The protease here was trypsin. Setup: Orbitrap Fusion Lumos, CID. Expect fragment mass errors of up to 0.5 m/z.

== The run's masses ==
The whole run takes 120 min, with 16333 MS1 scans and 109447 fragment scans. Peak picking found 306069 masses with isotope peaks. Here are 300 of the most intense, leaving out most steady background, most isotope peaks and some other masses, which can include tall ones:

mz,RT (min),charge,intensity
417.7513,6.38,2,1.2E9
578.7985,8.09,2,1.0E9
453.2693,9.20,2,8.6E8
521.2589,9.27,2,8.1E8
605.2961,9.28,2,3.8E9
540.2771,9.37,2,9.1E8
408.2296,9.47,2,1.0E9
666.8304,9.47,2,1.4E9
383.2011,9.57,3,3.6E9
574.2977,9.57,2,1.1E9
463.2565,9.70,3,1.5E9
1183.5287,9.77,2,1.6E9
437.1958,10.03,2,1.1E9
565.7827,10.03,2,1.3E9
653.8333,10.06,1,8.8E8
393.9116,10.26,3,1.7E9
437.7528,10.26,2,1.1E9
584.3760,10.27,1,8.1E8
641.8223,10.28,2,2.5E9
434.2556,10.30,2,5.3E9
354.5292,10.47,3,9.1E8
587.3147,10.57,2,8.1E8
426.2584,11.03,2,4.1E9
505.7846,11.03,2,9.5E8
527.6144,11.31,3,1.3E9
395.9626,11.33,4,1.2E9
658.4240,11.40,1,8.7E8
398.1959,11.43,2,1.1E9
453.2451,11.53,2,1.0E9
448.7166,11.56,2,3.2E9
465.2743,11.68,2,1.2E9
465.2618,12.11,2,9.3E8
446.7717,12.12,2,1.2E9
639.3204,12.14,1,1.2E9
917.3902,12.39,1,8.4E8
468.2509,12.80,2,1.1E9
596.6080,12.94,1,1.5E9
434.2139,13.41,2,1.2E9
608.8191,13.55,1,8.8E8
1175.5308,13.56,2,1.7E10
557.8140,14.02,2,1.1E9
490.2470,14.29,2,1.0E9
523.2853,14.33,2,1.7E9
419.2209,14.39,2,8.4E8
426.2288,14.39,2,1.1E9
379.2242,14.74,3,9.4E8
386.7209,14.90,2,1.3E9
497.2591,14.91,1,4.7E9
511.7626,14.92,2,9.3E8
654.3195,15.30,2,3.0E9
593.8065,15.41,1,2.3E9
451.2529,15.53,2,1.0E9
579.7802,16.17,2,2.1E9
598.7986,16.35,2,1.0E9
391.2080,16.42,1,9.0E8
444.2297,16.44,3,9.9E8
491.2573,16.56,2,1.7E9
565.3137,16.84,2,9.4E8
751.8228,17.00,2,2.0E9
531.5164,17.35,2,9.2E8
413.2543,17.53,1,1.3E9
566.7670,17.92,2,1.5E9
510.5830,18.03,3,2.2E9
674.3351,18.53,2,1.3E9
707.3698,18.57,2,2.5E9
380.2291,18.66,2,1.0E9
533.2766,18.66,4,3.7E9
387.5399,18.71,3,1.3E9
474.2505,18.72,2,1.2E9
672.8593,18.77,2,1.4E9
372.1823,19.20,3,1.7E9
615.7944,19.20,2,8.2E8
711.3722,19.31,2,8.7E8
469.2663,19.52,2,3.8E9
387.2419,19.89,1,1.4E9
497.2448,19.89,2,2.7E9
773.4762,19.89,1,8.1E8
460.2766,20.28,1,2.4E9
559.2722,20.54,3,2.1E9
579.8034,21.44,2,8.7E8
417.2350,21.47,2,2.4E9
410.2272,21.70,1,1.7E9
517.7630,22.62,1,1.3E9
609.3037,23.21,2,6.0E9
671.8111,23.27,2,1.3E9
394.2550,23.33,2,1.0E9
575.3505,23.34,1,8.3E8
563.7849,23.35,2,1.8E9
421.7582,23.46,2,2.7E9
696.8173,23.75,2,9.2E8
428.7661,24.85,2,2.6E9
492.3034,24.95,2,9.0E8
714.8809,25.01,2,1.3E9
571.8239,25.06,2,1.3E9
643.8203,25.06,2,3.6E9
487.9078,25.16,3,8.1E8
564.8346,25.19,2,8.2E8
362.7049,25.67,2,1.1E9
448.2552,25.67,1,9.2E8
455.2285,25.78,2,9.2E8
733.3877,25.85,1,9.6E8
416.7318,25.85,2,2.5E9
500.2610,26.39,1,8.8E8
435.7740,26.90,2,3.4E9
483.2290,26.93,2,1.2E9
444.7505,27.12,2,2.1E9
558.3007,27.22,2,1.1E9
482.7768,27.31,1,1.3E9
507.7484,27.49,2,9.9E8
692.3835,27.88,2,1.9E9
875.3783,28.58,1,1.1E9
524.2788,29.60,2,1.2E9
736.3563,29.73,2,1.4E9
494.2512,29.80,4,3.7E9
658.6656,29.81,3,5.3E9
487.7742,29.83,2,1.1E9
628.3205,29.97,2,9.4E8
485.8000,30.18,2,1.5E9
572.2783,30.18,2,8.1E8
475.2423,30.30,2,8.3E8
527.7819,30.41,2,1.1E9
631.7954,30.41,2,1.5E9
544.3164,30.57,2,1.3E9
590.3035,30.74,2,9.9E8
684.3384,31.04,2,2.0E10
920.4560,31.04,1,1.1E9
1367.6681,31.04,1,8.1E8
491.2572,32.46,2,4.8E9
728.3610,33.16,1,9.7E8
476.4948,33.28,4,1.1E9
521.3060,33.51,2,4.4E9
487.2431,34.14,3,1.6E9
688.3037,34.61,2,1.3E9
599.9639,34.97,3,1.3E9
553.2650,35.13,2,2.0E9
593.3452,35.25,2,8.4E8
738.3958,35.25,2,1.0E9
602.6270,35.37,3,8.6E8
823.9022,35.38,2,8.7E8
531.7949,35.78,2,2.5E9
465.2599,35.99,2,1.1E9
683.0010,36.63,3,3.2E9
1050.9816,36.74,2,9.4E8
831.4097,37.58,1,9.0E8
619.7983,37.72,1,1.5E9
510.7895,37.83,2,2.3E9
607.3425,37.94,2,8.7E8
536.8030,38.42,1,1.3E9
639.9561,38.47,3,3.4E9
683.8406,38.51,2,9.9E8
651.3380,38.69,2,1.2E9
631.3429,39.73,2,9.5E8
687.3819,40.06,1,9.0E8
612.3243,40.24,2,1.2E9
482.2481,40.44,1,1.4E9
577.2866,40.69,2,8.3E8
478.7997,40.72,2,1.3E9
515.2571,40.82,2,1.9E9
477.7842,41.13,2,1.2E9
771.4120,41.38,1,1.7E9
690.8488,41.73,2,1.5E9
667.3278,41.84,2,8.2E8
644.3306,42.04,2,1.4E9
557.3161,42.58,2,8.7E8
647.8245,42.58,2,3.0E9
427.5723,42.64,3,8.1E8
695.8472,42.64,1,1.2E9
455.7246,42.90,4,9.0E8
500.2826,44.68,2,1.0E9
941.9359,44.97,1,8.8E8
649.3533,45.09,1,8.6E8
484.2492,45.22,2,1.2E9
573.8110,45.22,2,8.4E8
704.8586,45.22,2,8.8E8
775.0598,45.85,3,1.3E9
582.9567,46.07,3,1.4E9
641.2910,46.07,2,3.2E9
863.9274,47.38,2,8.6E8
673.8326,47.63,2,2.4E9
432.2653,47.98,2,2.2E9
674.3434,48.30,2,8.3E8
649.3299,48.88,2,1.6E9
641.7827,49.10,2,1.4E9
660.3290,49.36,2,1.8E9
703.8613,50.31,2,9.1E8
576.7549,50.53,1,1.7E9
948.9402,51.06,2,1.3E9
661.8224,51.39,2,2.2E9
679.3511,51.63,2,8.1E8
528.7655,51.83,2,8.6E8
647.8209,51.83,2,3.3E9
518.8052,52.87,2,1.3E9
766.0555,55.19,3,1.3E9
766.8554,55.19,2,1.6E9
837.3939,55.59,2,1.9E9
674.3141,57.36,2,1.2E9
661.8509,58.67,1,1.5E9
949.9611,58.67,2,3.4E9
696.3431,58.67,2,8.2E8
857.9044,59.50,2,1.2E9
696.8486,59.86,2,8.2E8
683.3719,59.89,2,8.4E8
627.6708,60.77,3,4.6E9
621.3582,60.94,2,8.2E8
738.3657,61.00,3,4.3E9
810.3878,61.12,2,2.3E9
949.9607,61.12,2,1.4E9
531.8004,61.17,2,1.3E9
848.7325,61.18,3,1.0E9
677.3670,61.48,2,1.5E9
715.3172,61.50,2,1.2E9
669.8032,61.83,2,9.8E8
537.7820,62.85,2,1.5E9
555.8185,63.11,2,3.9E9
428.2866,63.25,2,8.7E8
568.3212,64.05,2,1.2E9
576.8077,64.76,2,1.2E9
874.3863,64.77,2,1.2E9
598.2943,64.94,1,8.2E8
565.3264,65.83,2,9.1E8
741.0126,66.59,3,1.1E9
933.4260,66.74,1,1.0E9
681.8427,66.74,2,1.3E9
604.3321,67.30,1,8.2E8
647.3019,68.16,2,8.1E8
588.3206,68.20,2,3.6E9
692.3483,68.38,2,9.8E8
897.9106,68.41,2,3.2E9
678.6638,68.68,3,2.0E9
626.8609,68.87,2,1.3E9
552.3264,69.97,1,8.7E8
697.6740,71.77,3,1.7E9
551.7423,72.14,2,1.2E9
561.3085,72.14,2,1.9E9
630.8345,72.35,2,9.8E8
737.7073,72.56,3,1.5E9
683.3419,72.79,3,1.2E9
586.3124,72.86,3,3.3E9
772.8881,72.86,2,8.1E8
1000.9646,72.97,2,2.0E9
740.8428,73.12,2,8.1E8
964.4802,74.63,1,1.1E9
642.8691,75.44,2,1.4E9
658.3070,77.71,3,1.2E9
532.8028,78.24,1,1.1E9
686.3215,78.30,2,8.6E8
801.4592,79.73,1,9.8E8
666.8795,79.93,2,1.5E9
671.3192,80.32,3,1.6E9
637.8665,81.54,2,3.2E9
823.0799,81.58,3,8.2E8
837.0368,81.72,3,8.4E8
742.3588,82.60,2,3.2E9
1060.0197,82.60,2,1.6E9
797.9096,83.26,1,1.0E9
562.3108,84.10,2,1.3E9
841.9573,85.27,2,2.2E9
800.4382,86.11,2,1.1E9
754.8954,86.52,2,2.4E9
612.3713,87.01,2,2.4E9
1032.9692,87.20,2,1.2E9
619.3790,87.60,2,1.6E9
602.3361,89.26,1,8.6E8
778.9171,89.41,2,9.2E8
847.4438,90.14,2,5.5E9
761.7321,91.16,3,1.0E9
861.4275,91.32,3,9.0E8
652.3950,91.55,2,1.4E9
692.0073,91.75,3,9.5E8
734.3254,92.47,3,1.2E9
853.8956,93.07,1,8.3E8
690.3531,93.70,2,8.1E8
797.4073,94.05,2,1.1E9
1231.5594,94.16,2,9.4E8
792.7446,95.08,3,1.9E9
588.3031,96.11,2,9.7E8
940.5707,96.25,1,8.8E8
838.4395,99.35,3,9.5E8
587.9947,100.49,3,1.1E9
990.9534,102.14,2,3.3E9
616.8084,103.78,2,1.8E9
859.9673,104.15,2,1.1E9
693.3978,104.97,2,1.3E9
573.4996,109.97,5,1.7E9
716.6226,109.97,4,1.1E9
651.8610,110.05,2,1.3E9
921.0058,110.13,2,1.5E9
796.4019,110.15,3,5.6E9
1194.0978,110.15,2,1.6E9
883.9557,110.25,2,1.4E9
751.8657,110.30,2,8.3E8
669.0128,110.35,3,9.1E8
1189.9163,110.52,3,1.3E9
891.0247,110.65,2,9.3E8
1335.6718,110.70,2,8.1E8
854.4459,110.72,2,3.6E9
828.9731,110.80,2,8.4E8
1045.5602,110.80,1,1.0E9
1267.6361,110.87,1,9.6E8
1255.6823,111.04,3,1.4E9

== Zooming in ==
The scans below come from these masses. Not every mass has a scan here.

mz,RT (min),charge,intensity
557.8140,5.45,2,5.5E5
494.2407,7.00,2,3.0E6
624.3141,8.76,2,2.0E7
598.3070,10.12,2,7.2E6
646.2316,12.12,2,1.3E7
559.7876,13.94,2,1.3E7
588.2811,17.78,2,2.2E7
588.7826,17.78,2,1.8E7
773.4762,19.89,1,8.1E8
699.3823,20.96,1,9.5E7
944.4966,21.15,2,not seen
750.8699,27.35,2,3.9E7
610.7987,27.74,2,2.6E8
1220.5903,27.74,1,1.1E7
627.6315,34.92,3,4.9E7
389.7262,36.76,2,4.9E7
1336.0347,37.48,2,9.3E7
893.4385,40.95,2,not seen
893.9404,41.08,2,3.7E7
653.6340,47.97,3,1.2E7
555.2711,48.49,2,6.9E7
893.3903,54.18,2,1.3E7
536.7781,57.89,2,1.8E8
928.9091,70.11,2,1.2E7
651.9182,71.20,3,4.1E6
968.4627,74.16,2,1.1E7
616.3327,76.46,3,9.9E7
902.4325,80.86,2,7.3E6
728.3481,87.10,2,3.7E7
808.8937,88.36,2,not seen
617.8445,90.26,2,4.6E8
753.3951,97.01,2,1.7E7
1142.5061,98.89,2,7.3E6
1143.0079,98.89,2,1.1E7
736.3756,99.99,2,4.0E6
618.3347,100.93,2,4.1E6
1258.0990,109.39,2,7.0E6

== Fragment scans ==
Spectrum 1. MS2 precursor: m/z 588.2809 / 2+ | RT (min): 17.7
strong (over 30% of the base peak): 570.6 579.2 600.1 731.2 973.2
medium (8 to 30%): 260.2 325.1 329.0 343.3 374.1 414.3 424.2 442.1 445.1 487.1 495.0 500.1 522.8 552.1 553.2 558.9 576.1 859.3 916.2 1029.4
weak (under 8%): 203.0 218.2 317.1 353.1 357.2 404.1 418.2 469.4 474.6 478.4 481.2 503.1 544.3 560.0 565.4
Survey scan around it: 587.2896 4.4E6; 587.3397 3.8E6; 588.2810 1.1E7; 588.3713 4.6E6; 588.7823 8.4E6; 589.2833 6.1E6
First choice: MAGGQMPENIK
Certainty: very high
Explained peaks:
  600.1 y5
  973.2 y9
  731.2 y6
  579.2 parent-H2O^2+
  576.1 b6
  445.1 b5
  522.8 y10^2+
  374.1 y3
  558.9 b6-NH3
  1029.4 b10
  859.3 y7
  487.1 y9^2+
  916.2 b9 or y8
  260.2 y2 or b3
  560.0 b6-NH3 13C
  203.0 b2
  317.1 b4
  503.1 y4

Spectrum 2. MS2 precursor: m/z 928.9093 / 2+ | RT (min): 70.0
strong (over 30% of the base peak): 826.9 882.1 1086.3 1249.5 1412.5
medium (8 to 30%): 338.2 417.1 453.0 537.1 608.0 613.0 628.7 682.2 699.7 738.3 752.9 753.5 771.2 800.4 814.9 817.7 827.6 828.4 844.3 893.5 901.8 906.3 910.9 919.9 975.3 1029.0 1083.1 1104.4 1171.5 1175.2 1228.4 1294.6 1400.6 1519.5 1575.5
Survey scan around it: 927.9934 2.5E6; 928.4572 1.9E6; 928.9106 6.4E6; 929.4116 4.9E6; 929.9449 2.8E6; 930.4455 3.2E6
First choice: APIYYYGFEANDDYR
Certainty: very high
Explained peaks:
  1086.3 y9
  1249.5 y10
  882.1 y7
  1412.5 y11
  1575.5 y12
  1104.4 b9
  1519.5 b13
  1029.0 y8
  771.2 b6
  608.0 b5
  893.5 y14^2+
  975.3 b8
  919.9 parent-H2O^2+
  338.2 y2
  453.0 y3
  682.2 y5
  1175.2 b10
  828.4 b7
  417.1 a4

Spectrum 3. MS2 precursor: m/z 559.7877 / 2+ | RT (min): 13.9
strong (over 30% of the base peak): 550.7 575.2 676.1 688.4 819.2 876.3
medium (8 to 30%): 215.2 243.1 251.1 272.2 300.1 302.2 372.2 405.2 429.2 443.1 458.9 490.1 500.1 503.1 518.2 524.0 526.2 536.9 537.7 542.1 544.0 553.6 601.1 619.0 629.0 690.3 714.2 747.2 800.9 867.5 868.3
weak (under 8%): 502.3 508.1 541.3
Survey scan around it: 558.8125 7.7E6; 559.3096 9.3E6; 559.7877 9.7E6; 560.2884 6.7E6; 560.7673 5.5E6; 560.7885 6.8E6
First choice: IEEATGIETR
Certainty: very high
Explained peaks:
  550.7 parent-H2O^2+
  876.3 y8
  575.2 y5
  676.1 y6
  243.1 b2
  747.2 y7
  405.2 y3
  443.1 b4
  714.2 b7
  526.2 b5-H2O
  372.2 b3
  544.0 b5
  601.1 b6
  503.1 y9^2+
  518.2 y4
  500.1 y4-H2O

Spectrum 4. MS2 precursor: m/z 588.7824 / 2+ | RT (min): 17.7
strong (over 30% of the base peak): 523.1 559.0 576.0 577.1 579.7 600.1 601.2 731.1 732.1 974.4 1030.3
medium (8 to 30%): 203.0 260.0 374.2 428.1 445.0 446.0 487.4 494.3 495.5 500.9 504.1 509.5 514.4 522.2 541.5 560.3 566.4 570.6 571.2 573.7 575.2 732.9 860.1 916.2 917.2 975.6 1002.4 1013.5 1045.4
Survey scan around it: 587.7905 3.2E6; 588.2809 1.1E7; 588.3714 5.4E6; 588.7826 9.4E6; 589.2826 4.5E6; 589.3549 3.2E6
First choice: MAGGQ(deam)MPENIK
Certainty: low
Close rivals: MAGGQMPENIK isolated at M+1 (very low); MAGGQMPEN(deam)IK (very low)
The 1 Da shift has two readings: isotope or deamidation.
Explained peaks (top candidate):
  600.1 y5
  974.4 y9
  579.7 parent-H2O^2+
  731.1 y6
  559.0 b6-H2O
  1030.3 b10
  523.1 y10^2+
  860.1 y7
  1045.4 y10
  917.2 b9 or y8
  260.0 y2 or b3
  374.2 y3
  203.0 b2
  975.6 y9 13C

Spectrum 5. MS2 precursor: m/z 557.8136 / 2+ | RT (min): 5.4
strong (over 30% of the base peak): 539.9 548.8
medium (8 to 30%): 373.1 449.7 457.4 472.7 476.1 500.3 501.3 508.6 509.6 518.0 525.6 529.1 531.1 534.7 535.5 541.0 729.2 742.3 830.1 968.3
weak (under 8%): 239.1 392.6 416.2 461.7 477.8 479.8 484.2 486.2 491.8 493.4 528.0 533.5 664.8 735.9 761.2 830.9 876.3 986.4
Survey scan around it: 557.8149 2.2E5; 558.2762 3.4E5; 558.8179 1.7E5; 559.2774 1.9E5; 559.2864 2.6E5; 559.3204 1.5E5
First choice: IGNTSLRPEK
Certainty: very high
Explained peaks:
  548.8 parent-H2O^2+
  742.3 b7
  729.2 y6
  968.3 b9
  472.7 y8^2+
  529.1 y4
  373.1 y3
  830.1 y7
  830.9 y7 13C

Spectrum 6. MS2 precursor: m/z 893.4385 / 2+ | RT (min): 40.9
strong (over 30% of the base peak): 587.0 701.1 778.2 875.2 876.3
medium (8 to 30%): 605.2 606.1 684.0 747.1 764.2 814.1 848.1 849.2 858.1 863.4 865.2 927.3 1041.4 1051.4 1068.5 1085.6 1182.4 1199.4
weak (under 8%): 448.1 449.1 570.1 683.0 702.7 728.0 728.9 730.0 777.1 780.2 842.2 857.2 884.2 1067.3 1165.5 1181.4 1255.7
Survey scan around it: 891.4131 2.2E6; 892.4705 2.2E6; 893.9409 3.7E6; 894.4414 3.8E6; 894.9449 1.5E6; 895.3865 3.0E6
First choice: TNNNSTLNLINPNNDK
Certainty: high
Explained peaks:
  701.1 y6
  587.0 y5
  1199.4 b11
  1068.5 b10-NH3
  814.1 y7
  1041.4 y9
  1182.4 b11-NH3
  927.3 y8
  728.0 b7-NH3
  570.1 y5-NH3
  1067.3 b10-H2O
  1181.4 b11-H2O
  842.2 b8-NH3

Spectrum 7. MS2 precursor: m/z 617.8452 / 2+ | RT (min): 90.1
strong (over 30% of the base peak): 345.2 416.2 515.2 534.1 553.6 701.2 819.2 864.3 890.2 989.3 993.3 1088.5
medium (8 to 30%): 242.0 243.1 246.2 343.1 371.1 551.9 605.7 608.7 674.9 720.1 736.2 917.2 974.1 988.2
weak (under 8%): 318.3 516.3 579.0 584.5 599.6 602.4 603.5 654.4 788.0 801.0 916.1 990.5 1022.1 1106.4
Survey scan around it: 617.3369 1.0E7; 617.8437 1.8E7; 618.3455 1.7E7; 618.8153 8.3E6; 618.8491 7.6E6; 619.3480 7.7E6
First choice: GALEYWVAVVK
Certainty: very high
Explained peaks:
  864.3 y7
  890.2 b8
  701.2 y6
  553.6 y9^2+
  989.3 b9
  345.2 y3
  416.2 y4
  1088.5 b10
  819.2 b7
  993.3 y8
  534.1 b5
  515.2 y5
  246.2 y2
  720.1 b6
  371.1 b4
  608.7 parent-H2O^2+
  242.0 b3
  343.1 a4
  801.0 b7-H2O
  516.3 y5 13C
  1106.4 y9
  990.5 b9 13C

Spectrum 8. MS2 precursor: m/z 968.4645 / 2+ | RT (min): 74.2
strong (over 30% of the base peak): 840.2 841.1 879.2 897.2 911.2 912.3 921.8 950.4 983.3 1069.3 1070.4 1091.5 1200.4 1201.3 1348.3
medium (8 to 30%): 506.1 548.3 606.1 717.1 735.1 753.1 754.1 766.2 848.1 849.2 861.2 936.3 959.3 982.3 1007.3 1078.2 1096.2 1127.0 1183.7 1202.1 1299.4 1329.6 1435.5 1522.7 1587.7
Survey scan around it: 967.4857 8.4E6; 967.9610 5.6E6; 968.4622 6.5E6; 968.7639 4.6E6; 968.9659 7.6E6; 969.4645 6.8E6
First choice: AALGTSSFMSAASFQETTK isolated at M+1
Certainty: low
Close rivals: AALGTSSFMSAASFQ(deam)ETTK (very low)
The 1 Da shift has two readings: isotope or deamidation.
Explained peaks (top candidate):
  840.2 y7
  911.2 y8
  897.2 y17^2+
  1069.3 y10
  1200.4 y11
  753.1 y6
  982.3 y9
  606.1 y5
  848.1 b9-H2O
  1329.6 b14
  735.1 b8

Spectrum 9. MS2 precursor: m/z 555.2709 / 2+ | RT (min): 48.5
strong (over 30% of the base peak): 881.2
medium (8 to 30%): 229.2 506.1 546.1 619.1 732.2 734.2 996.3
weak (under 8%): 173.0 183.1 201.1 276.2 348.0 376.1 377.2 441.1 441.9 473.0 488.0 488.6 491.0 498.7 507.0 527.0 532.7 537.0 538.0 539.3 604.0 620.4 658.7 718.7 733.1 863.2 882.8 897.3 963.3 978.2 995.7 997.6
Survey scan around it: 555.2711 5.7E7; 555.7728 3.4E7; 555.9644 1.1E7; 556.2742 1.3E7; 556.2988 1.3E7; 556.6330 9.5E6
First choice: IDFDLETEK
Certainty: very high
Explained peaks:
  881.2 y7
  229.2 b2
  734.2 y6
  996.3 y8
  546.1 parent-H2O^2+
  619.1 y5
  506.1 y4
  201.1 a2
  377.2 y3
  491.0 b4
  441.1 y7^2+
  376.1 b3
  604.0 b5
  473.0 b4-H2O
  963.3 b8
  507.0 y4 13C

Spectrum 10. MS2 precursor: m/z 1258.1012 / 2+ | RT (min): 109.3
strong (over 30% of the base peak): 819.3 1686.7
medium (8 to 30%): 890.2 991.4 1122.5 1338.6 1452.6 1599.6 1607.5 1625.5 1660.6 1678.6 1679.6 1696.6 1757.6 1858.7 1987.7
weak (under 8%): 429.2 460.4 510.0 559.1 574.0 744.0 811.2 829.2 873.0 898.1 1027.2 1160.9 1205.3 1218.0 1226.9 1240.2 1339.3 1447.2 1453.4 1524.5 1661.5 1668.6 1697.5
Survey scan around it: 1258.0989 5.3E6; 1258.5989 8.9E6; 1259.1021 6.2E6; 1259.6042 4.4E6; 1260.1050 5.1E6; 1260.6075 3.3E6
First choice: EGLEVETASFNSEMTAPYVDVVK
Certainty: very high
Explained peaks:
  819.3 y7
  1686.7 y15
  1452.6 y13
  1696.6 b16
  1678.6 b16-H2O
  1599.6 y14
  890.2 y8
  991.4 y9
  1122.5 y10
  1858.7 y17
  1338.6 y12
  1625.5 b15
  1607.5 b15-H2O
  1987.7 y18
  1757.6 y16
  1524.5 b14
  1453.4 y13 13C
  829.2 b8
  811.2 b8-H2O
  559.1 y5
  429.2 b4
  1697.5 b16 13C

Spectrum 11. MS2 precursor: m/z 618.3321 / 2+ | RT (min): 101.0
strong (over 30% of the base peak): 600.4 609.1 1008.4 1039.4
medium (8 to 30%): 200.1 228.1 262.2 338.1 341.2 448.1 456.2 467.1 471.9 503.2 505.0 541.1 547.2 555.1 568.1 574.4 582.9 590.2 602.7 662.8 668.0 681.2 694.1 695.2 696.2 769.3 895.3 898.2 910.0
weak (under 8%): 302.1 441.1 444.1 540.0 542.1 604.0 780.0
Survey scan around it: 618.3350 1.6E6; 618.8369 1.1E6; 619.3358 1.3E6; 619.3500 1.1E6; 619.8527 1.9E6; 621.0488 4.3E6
First choice: NILDVLTEYR
Certainty: very high
Explained peaks:
  1008.4 y8
  609.1 parent-H2O^2+
  895.3 y7
  568.1 y4
  555.1 b5
  681.2 y5
  448.1 y7^2+
  467.1 y3
  200.1 a2
  769.3 b7
  338.1 y2
  228.1 b2
  456.2 b4
  898.2 b8
  341.2 b3 or y5^2+
  780.0 y6

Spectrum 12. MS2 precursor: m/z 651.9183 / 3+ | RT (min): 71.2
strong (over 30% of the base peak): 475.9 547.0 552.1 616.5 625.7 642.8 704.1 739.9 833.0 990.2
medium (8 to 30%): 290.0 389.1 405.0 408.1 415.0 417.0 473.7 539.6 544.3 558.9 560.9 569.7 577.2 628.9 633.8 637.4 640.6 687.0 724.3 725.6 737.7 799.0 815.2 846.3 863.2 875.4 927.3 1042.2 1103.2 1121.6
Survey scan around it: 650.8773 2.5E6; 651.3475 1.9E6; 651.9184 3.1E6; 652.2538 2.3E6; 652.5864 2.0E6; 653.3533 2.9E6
First choice: EC(nem)C(nem)HGDLLEC(nem)ADDR
Certainty: very high
Explained peaks:
  704.1 y5
  833.0 y6 or b12^2+
  625.7 b9^2+
  552.1 b8-H2O^2+
  475.9 y4
  990.2 b7-H2O
  616.5 y10^2+
  739.9 b10^2+
  405.0 y3
  1103.2 b8-H2O
  473.7 y7^2+
  1042.2 y8-NH3
  560.9 b8^2+
  417.0 y6^2+
  815.2 y6-H2O
  290.0 y2
  799.0 y12^2+

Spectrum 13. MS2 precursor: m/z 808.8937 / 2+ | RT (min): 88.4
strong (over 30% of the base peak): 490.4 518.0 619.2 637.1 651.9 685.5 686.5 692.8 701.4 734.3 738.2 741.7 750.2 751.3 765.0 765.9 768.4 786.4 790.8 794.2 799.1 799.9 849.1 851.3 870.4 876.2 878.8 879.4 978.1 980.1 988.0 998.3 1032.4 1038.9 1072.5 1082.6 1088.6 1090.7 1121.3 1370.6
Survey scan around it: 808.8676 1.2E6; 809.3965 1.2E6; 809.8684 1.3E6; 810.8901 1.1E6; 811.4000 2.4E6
First choice: FVYDNEVIFDVEK
Certainty: moderate
Explained peaks:
  799.9 parent-H2O^2+
  849.1 y7
  980.1 b8
  637.1 y5
  1370.6 y11
  750.2 y6
  978.1 y8

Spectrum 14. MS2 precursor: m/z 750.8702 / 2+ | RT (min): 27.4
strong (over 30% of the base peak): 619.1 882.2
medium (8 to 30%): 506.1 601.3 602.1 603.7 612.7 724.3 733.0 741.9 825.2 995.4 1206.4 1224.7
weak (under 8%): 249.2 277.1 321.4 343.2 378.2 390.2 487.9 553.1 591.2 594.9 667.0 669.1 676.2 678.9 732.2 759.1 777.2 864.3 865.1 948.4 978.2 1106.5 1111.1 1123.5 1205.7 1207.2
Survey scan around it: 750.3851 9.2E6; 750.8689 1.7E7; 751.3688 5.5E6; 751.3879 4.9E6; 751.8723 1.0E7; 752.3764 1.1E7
First choice: YITQIGTGNYNEK
Certainty: very high
Explained peaks:
  882.2 y8
  619.1 b5
  612.7 y11^2+
  1224.7 y11
  995.4 y9
  724.3 y6
  741.9 parent-H2O^2+
  825.2 y7
  506.1 b4
  602.1 b5-NH3
  1206.4 y11-H2O
  603.7 y11-H2O^2+
  601.3 b5-H2O
  1123.5 y10
  249.2 a2
  591.2 a5
  553.1 y4
  676.2 b6
  667.0 y5
  390.2 y3
  777.2 b7
  277.1 b2
  669.1 y12^2+
  865.1 y8-NH3
  487.9 b4-H2O
  378.2 b3
  864.3 y8-H2O
  978.2 y9-NH3
  948.4 b9

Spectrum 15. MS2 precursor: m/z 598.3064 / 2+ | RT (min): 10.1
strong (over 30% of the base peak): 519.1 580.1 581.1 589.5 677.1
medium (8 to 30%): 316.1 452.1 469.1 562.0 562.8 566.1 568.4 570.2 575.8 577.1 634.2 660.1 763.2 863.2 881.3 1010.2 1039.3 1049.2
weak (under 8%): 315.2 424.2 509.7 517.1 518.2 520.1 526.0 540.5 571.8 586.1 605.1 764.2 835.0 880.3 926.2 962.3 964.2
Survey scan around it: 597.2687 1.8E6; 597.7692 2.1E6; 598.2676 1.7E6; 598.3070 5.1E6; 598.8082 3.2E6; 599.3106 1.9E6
First choice: RLYEDSVTGR
Certainty: very high
Explained peaks:
  519.1 y5
  589.5 parent-H2O^2+
  677.1 b5
  1039.3 y9
  634.2 y6
  863.2 b7
  660.1 b5-NH3
  763.2 y7
  964.2 b8
  926.2 y8
  764.2 b6

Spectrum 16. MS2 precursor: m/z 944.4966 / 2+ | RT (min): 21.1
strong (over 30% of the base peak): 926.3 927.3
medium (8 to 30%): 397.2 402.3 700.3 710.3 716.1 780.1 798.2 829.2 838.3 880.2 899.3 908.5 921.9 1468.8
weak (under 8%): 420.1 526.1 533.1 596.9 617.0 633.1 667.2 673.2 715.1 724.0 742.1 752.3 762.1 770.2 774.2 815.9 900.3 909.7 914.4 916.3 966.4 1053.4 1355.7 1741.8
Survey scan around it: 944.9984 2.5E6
First choice: RQLQALQQSGSSALSADK
Certainty: very high
Explained peaks:
  1468.8 b14
  710.3 b6
  838.3 b7
  526.1 b4
  966.4 b8
  673.2 y7-H2O
  1355.7 b13
  1741.8 b17
  533.1 y5
  420.1 y4
  1053.4 b9

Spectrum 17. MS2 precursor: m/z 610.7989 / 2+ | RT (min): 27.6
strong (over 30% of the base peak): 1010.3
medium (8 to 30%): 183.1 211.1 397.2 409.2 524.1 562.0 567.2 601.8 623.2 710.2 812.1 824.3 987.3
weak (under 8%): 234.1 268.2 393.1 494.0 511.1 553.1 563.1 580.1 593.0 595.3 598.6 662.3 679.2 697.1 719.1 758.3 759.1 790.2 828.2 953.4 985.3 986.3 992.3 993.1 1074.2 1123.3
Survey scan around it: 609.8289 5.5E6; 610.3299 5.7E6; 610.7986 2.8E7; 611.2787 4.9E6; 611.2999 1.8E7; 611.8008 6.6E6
First choice: PIGENSVDFSR
Certainty: very high
Explained peaks:
  1010.3 y9
  824.3 y7
  409.2 y3
  601.8 parent-H2O^2+
  812.1 b8
  524.1 y4
  710.2 y6
  623.2 y5
  397.2 b4
  183.1 a2
  211.1 b2
  562.0 y10^2+
  953.4 y8
  1123.3 y10
  494.0 b5-NH3
  580.1 b6-H2O
  511.1 b5
  268.2 b3
  697.1 b7
  992.3 y9-H2O
  679.2 b7-H2O

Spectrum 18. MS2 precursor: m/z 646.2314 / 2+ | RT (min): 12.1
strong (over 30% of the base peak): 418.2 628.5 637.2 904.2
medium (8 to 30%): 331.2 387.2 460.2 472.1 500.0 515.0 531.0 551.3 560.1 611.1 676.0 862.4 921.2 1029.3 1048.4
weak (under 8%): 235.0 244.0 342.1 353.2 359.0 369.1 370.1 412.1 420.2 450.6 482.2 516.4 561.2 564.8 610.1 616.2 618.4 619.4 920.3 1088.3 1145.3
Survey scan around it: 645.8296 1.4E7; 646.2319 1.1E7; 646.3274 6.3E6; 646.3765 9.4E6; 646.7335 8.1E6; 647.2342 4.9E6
First choice: GDSQC(nem)EDC(nem)GK
Certainty: high
Explained peaks:
  904.2 y6
  637.2 parent-H2O^2+
  560.1 y8^2+
  551.3 y8-H2O^2+
  676.0 y5
  370.1 b4-H2O
  1088.3 b8
  1145.3 b9
  616.2 b5

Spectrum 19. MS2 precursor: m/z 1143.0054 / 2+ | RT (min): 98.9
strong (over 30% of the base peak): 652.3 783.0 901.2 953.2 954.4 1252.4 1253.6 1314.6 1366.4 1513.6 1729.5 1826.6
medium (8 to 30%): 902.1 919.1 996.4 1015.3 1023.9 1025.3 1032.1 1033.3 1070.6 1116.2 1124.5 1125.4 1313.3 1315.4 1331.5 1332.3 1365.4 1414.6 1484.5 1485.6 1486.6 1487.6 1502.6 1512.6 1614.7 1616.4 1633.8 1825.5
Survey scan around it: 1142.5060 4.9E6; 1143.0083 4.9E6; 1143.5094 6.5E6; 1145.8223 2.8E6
First choice: SGFTYDTFIN(deam)NAGLMSTDSDK
Certainty: low
Close rivals: SGFTYDTFINN(deam)AGLMSTDSDK (very low)
Explained peaks (top candidate):
  1253.6 y12
  783.0 y7
  652.3 y6
  1366.4 y13
  953.2 y9
  1513.6 y14
  954.4 y9 13C
  1314.6 b12-H2O
  1729.5 y16
  901.2 b8-H2O
  1614.7 y15
  1484.5 b14-H2O
  1633.8 b15
  1616.4 b15-NH3
  902.1 b8-H2O 13C
  1032.1 b9
  1502.6 b14
  919.1 b8

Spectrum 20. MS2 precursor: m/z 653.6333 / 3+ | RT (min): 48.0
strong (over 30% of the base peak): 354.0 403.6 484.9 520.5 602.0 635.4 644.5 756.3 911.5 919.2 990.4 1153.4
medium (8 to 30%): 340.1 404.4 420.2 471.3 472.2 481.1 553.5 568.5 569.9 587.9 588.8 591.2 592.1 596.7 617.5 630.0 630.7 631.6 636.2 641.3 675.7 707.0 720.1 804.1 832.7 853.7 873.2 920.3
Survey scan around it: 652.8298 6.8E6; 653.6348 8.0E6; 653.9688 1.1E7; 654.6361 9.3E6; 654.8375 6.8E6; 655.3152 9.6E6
First choice: HDVMSHVYAYGVQC(nem)PK
Certainty: very high
Explained peaks:
  520.5 b9^2+
  1153.4 y9
  354.0 b6^2+
  990.4 y8
  403.6 b7^2+
  919.2 y7
  756.3 y6
  602.0 b10^2+
  484.9 b8^2+
  911.5 y15^2+
  853.7 y14^2+
  630.7 b11^2+
  920.3 y7 13C
  804.1 y13^2+
  472.2 y3
  569.9 y14^3+

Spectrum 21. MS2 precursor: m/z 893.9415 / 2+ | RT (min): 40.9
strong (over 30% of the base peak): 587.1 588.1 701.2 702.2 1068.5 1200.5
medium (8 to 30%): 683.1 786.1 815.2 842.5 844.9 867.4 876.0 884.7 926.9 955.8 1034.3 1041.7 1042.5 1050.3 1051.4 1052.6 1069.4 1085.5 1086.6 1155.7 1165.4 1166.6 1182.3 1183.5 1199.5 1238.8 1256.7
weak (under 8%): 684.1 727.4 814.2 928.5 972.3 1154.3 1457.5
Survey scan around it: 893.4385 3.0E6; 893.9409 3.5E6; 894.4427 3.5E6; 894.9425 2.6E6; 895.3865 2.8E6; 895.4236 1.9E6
First choice: TNNNSTLNLIN(deam)PNNDK
Certainty: very low
Close rivals: TNNNSTLNLINPNNDK isolated at M+1 (very low); TNNNSTLN(deam)LINPNNDK (very low); TNNNSTLNLINPNN(deam)DK (very low)
The 1 Da shift has two readings: isotope or deamidation.
Explained peaks (top candidate):
  587.1 y5
  1200.5 b11
  1068.5 b10-NH3
  1069.4 b10-NH3 13C
  1042.5 y9
  884.7 parent-H2O^2+
  1085.5 b10
  1183.5 b11-NH3
  815.2 y7
  928.5 y8
  972.3 b9
  727.4 b7-H2O
  1457.5 y13

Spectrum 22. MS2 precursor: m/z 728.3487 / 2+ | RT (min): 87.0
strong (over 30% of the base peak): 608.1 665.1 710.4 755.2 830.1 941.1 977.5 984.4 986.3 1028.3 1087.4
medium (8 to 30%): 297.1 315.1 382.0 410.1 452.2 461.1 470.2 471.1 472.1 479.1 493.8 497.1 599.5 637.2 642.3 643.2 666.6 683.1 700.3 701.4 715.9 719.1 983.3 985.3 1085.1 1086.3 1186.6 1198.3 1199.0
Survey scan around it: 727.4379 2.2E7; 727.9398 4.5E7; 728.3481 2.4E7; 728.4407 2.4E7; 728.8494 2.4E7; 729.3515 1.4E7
First choice: EQGLSWFFEQGK
Certainty: very high
Explained peaks:
  1028.3 y8
  755.2 y6
  941.1 y7
  608.1 y5
  830.1 b7-H2O
  461.1 y4
  719.1 parent-H2O^2+
  497.1 b5-H2O
  1198.3 y10
  297.1 b3-H2O
  410.1 b4-H2O
  683.1 b6-H2O
  701.4 b6
  315.1 b3

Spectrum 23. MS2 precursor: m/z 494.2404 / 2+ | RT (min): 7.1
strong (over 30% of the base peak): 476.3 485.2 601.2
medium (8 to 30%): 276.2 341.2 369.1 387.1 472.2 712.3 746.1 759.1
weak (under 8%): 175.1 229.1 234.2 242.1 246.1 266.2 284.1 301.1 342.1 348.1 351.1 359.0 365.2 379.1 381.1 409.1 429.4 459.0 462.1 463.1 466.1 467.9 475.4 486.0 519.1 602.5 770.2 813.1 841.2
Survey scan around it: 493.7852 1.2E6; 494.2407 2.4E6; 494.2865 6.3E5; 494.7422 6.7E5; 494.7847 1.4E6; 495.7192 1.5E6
First choice: LDGTPEEAR
Certainty: low
Explained peaks:
  601.2 y5
  485.2 parent-H2O^2+
  759.1 y7
  387.1 b4
  369.1 b4-H2O
  246.1 y2
  466.1 b5-H2O
  301.1 y5^2+
  175.1 y1
  813.1 b8

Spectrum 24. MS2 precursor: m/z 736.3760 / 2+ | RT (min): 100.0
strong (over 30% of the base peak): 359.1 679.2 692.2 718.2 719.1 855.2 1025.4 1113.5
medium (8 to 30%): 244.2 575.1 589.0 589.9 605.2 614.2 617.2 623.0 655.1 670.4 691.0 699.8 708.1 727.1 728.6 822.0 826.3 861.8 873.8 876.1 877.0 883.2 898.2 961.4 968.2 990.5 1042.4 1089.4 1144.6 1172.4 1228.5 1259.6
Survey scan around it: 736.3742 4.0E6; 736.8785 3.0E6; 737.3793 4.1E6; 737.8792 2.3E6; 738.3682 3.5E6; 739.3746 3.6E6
First choice: ADLFGLYYVADPK
Certainty: very high
Explained peaks:
  1113.5 b10
  855.2 y7
  359.1 y3
  1025.4 y9
  692.2 y6
  1228.5 b11
  617.2 b6
  244.2 y2
  727.1 parent-H2O^2+
  1042.4 b9
  1172.4 y10
  968.2 y8

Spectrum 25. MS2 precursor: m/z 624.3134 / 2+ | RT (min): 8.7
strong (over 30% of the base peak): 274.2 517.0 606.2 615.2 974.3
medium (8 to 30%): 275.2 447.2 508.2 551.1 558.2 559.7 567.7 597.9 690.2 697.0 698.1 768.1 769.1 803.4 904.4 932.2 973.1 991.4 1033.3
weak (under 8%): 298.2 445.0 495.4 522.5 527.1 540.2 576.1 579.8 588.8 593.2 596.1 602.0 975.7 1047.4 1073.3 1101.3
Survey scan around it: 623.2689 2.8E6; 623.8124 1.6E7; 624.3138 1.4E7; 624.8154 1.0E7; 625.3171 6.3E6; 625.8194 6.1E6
First choice: AGQSTINENSVK
Certainty: very high
Explained peaks:
  615.2 parent-H2O^2+
  690.2 y6
  991.4 y9
  803.4 y7
  904.4 y8
  558.2 b6
  447.2 y4
  540.2 b6-H2O
  588.8 y11^2+
  1101.3 b11
  445.0 b5
  576.1 y5
  579.8 y11-H2O^2+

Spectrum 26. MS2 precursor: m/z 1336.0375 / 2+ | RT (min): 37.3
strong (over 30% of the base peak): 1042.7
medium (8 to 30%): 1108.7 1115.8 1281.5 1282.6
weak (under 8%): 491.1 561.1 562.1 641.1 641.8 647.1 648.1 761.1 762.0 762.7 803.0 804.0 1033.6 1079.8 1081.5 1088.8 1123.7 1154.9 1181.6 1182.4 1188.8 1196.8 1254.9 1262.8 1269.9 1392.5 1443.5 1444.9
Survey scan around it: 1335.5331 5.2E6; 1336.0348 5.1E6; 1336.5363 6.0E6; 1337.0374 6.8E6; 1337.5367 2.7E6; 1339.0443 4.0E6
First choice: no reliable match

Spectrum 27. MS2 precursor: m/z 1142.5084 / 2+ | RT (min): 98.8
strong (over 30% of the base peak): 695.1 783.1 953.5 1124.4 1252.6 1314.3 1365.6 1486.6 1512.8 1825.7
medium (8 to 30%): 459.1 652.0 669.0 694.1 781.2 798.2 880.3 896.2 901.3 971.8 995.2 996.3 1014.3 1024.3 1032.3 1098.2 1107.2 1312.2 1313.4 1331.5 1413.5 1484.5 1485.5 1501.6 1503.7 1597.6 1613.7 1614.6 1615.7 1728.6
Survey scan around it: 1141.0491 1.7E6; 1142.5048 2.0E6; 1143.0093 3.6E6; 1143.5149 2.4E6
First choice: SGFTYDTFINNAGLMSTDSDK
Certainty: very high
Explained peaks:
  1252.6 y12
  953.5 y9
  1365.6 y13
  1512.8 y14
  783.1 y7
  1615.7 b15-NH3
  1024.3 y10
  652.0 y6
  1032.3 b9
  1313.4 b12-H2O
  1484.5 b14-NH3
  1014.3 b9-H2O
  1613.7 y15
  1331.5 b12
  901.3 b8-H2O
  896.2 y8
  1728.6 y16
  1501.6 b14

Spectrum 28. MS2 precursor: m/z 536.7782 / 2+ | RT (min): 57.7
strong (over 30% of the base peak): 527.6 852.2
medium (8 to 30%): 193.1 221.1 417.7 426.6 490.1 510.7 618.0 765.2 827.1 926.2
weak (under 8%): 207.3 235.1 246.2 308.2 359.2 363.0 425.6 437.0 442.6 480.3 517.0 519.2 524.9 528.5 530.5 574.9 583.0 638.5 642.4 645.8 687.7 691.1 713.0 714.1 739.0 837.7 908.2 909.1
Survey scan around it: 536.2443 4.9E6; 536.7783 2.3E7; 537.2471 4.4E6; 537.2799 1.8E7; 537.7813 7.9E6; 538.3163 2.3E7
First choice: GYSFQMIVK
Certainty: very high
Explained peaks:
  527.6 parent-H2O^2+
  852.2 y7
  926.2 b8
  765.2 y6
  827.1 b7
  426.6 y7^2+
  193.1 a2
  417.7 y7-H2O^2+
  490.1 y4
  221.1 b2
  618.0 y5
  437.0 b4-H2O
  359.2 y3
  583.0 b5
  714.1 b6
  908.2 b8-H2O

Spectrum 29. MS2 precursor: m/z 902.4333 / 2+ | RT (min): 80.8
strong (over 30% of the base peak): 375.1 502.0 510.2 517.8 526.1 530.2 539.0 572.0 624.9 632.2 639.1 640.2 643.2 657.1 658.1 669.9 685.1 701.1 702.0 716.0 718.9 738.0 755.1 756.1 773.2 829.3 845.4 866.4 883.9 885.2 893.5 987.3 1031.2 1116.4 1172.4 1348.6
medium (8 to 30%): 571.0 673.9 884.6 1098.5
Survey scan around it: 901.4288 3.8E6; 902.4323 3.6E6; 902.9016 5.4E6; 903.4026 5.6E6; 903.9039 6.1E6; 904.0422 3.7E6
First choice: ETEDGGVEGTIDVLDVR
Certainty: high
Explained peaks:
  987.3 y9
  1116.4 y10
  502.0 y4
  716.0 y6
  893.5 parent-H2O^2+
  829.3 y7
  571.0 b6-H2O
  1098.5 y10-H2O

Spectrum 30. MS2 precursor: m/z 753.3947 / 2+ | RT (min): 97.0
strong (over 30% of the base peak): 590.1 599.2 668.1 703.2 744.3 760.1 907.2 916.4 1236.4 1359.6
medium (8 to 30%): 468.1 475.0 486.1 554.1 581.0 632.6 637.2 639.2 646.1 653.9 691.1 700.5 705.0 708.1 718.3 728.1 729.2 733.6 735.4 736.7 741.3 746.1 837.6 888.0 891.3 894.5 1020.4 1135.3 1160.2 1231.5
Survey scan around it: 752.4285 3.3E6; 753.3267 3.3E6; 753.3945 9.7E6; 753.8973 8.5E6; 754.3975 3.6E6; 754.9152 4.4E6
First choice: GIVTDIFGLDEAQK
Certainty: very high
Explained peaks:
  760.1 y7
  907.2 y8
  590.1 y5
  916.4 b9
  599.2 b6
  1359.6 b13
  744.3 parent-H2O^2+
  1236.4 y11
  703.2 y6
  668.1 y12^2+
  1135.3 y10
  468.1 b5-H2O
  486.1 b5
  475.0 y4
  1231.5 b12
  1020.4 y9
  746.1 b7

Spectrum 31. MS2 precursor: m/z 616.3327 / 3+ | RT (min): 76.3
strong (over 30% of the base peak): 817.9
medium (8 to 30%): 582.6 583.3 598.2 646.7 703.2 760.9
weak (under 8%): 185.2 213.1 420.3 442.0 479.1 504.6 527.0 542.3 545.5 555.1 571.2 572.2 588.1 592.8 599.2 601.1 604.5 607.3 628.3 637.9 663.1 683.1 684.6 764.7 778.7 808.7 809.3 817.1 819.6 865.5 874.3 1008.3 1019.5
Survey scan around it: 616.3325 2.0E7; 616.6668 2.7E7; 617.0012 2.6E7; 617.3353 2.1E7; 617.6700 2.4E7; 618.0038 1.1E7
First choice: VLNDIQRPFTAIMGGSK
Certainty: very high
Explained peaks:
  817.9 y15^2+
  646.7 y12^2+
  760.9 y14^2+
  703.2 y13^2+
  582.6 y11^2+
  874.3 y16^2+
  1008.3 y10
  592.8 b10^2+
  213.1 b2
  545.5 y15^3+
  555.1 b5
  442.0 b4
  808.7 y15-H2O^2+
  185.2 a2
  542.3 b9^2+
  504.6 y10^2+

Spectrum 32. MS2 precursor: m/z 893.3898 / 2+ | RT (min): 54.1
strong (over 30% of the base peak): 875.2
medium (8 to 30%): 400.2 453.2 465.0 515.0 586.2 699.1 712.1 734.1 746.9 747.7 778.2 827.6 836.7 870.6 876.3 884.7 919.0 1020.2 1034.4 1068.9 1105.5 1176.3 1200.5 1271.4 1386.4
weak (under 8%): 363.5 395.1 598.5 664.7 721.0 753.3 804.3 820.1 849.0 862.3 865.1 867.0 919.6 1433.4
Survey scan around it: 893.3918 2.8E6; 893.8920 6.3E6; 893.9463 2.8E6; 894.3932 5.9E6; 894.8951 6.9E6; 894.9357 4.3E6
First choice: EYGMEAADGYIADPQR
Certainty: very high
Explained peaks:
  699.1 y6
  400.2 y3
  1105.5 y10
  1271.4 b12
  1034.4 y9
  1386.4 b13
  453.2 a4
  1200.5 b11
  586.2 y5
  734.1 b7-H2O
  515.0 y4
  1176.3 y11
  862.3 y7
  849.0 b8-H2O

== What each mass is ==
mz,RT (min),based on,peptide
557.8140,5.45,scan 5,IGNTSLRPEK
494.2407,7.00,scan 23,LDGTPEEAR (uncertain)
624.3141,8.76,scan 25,AGQSTINENSVK
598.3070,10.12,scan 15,RLYEDSVTGR
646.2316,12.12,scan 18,GDSQC(nem)EDC(nem)GK
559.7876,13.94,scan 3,IEEATGIETR
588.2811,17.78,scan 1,MAGGQMPENIK
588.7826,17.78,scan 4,MAGGQ(deam)MPENIK (uncertain)
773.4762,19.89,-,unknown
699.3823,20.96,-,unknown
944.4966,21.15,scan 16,RQLQALQQSGSSALSADK
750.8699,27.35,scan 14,YITQIGTGNYNEK
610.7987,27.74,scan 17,PIGENSVDFSR
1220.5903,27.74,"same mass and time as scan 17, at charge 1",PIGENSVDFSR
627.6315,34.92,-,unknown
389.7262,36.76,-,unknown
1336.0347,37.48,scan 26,unknown
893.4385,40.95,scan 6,TNNNSTLNLINPNNDK
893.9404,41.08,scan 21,TNNNSTLNLIN(deam)PNNDK (uncertain)
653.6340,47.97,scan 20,HDVMSHVYAYGVQC(nem)PK
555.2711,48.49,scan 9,IDFDLETEK
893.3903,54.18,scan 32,EYGMEAADGYIADPQR
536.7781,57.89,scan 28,GYSFQMIVK
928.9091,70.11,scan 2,APIYYYGFEANDDYR
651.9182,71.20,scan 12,EC(nem)C(nem)HGDLLEC(nem)ADDR
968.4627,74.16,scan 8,AALGTSSFMSAASFQETTK isolated at M+1 (uncertain)
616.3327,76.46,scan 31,VLNDIQRPFTAIMGGSK
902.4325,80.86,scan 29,ETEDGGVEGTIDVLDVR
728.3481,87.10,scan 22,EQGLSWFFEQGK
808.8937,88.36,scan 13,FVYDNEVIFDVEK (uncertain)
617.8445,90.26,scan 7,GALEYWVAVVK
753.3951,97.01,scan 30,GIVTDIFGLDEAQK
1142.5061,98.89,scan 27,SGFTYDTFINNAGLMSTDSDK
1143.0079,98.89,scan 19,SGFTYDTFIN(deam)NAGLMSTDSDK (uncertain)
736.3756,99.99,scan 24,ADLFGLYYVADPK
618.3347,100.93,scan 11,NILDVLTEYR
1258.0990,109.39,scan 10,EGLEVETASFNSEMTAPYVDVVK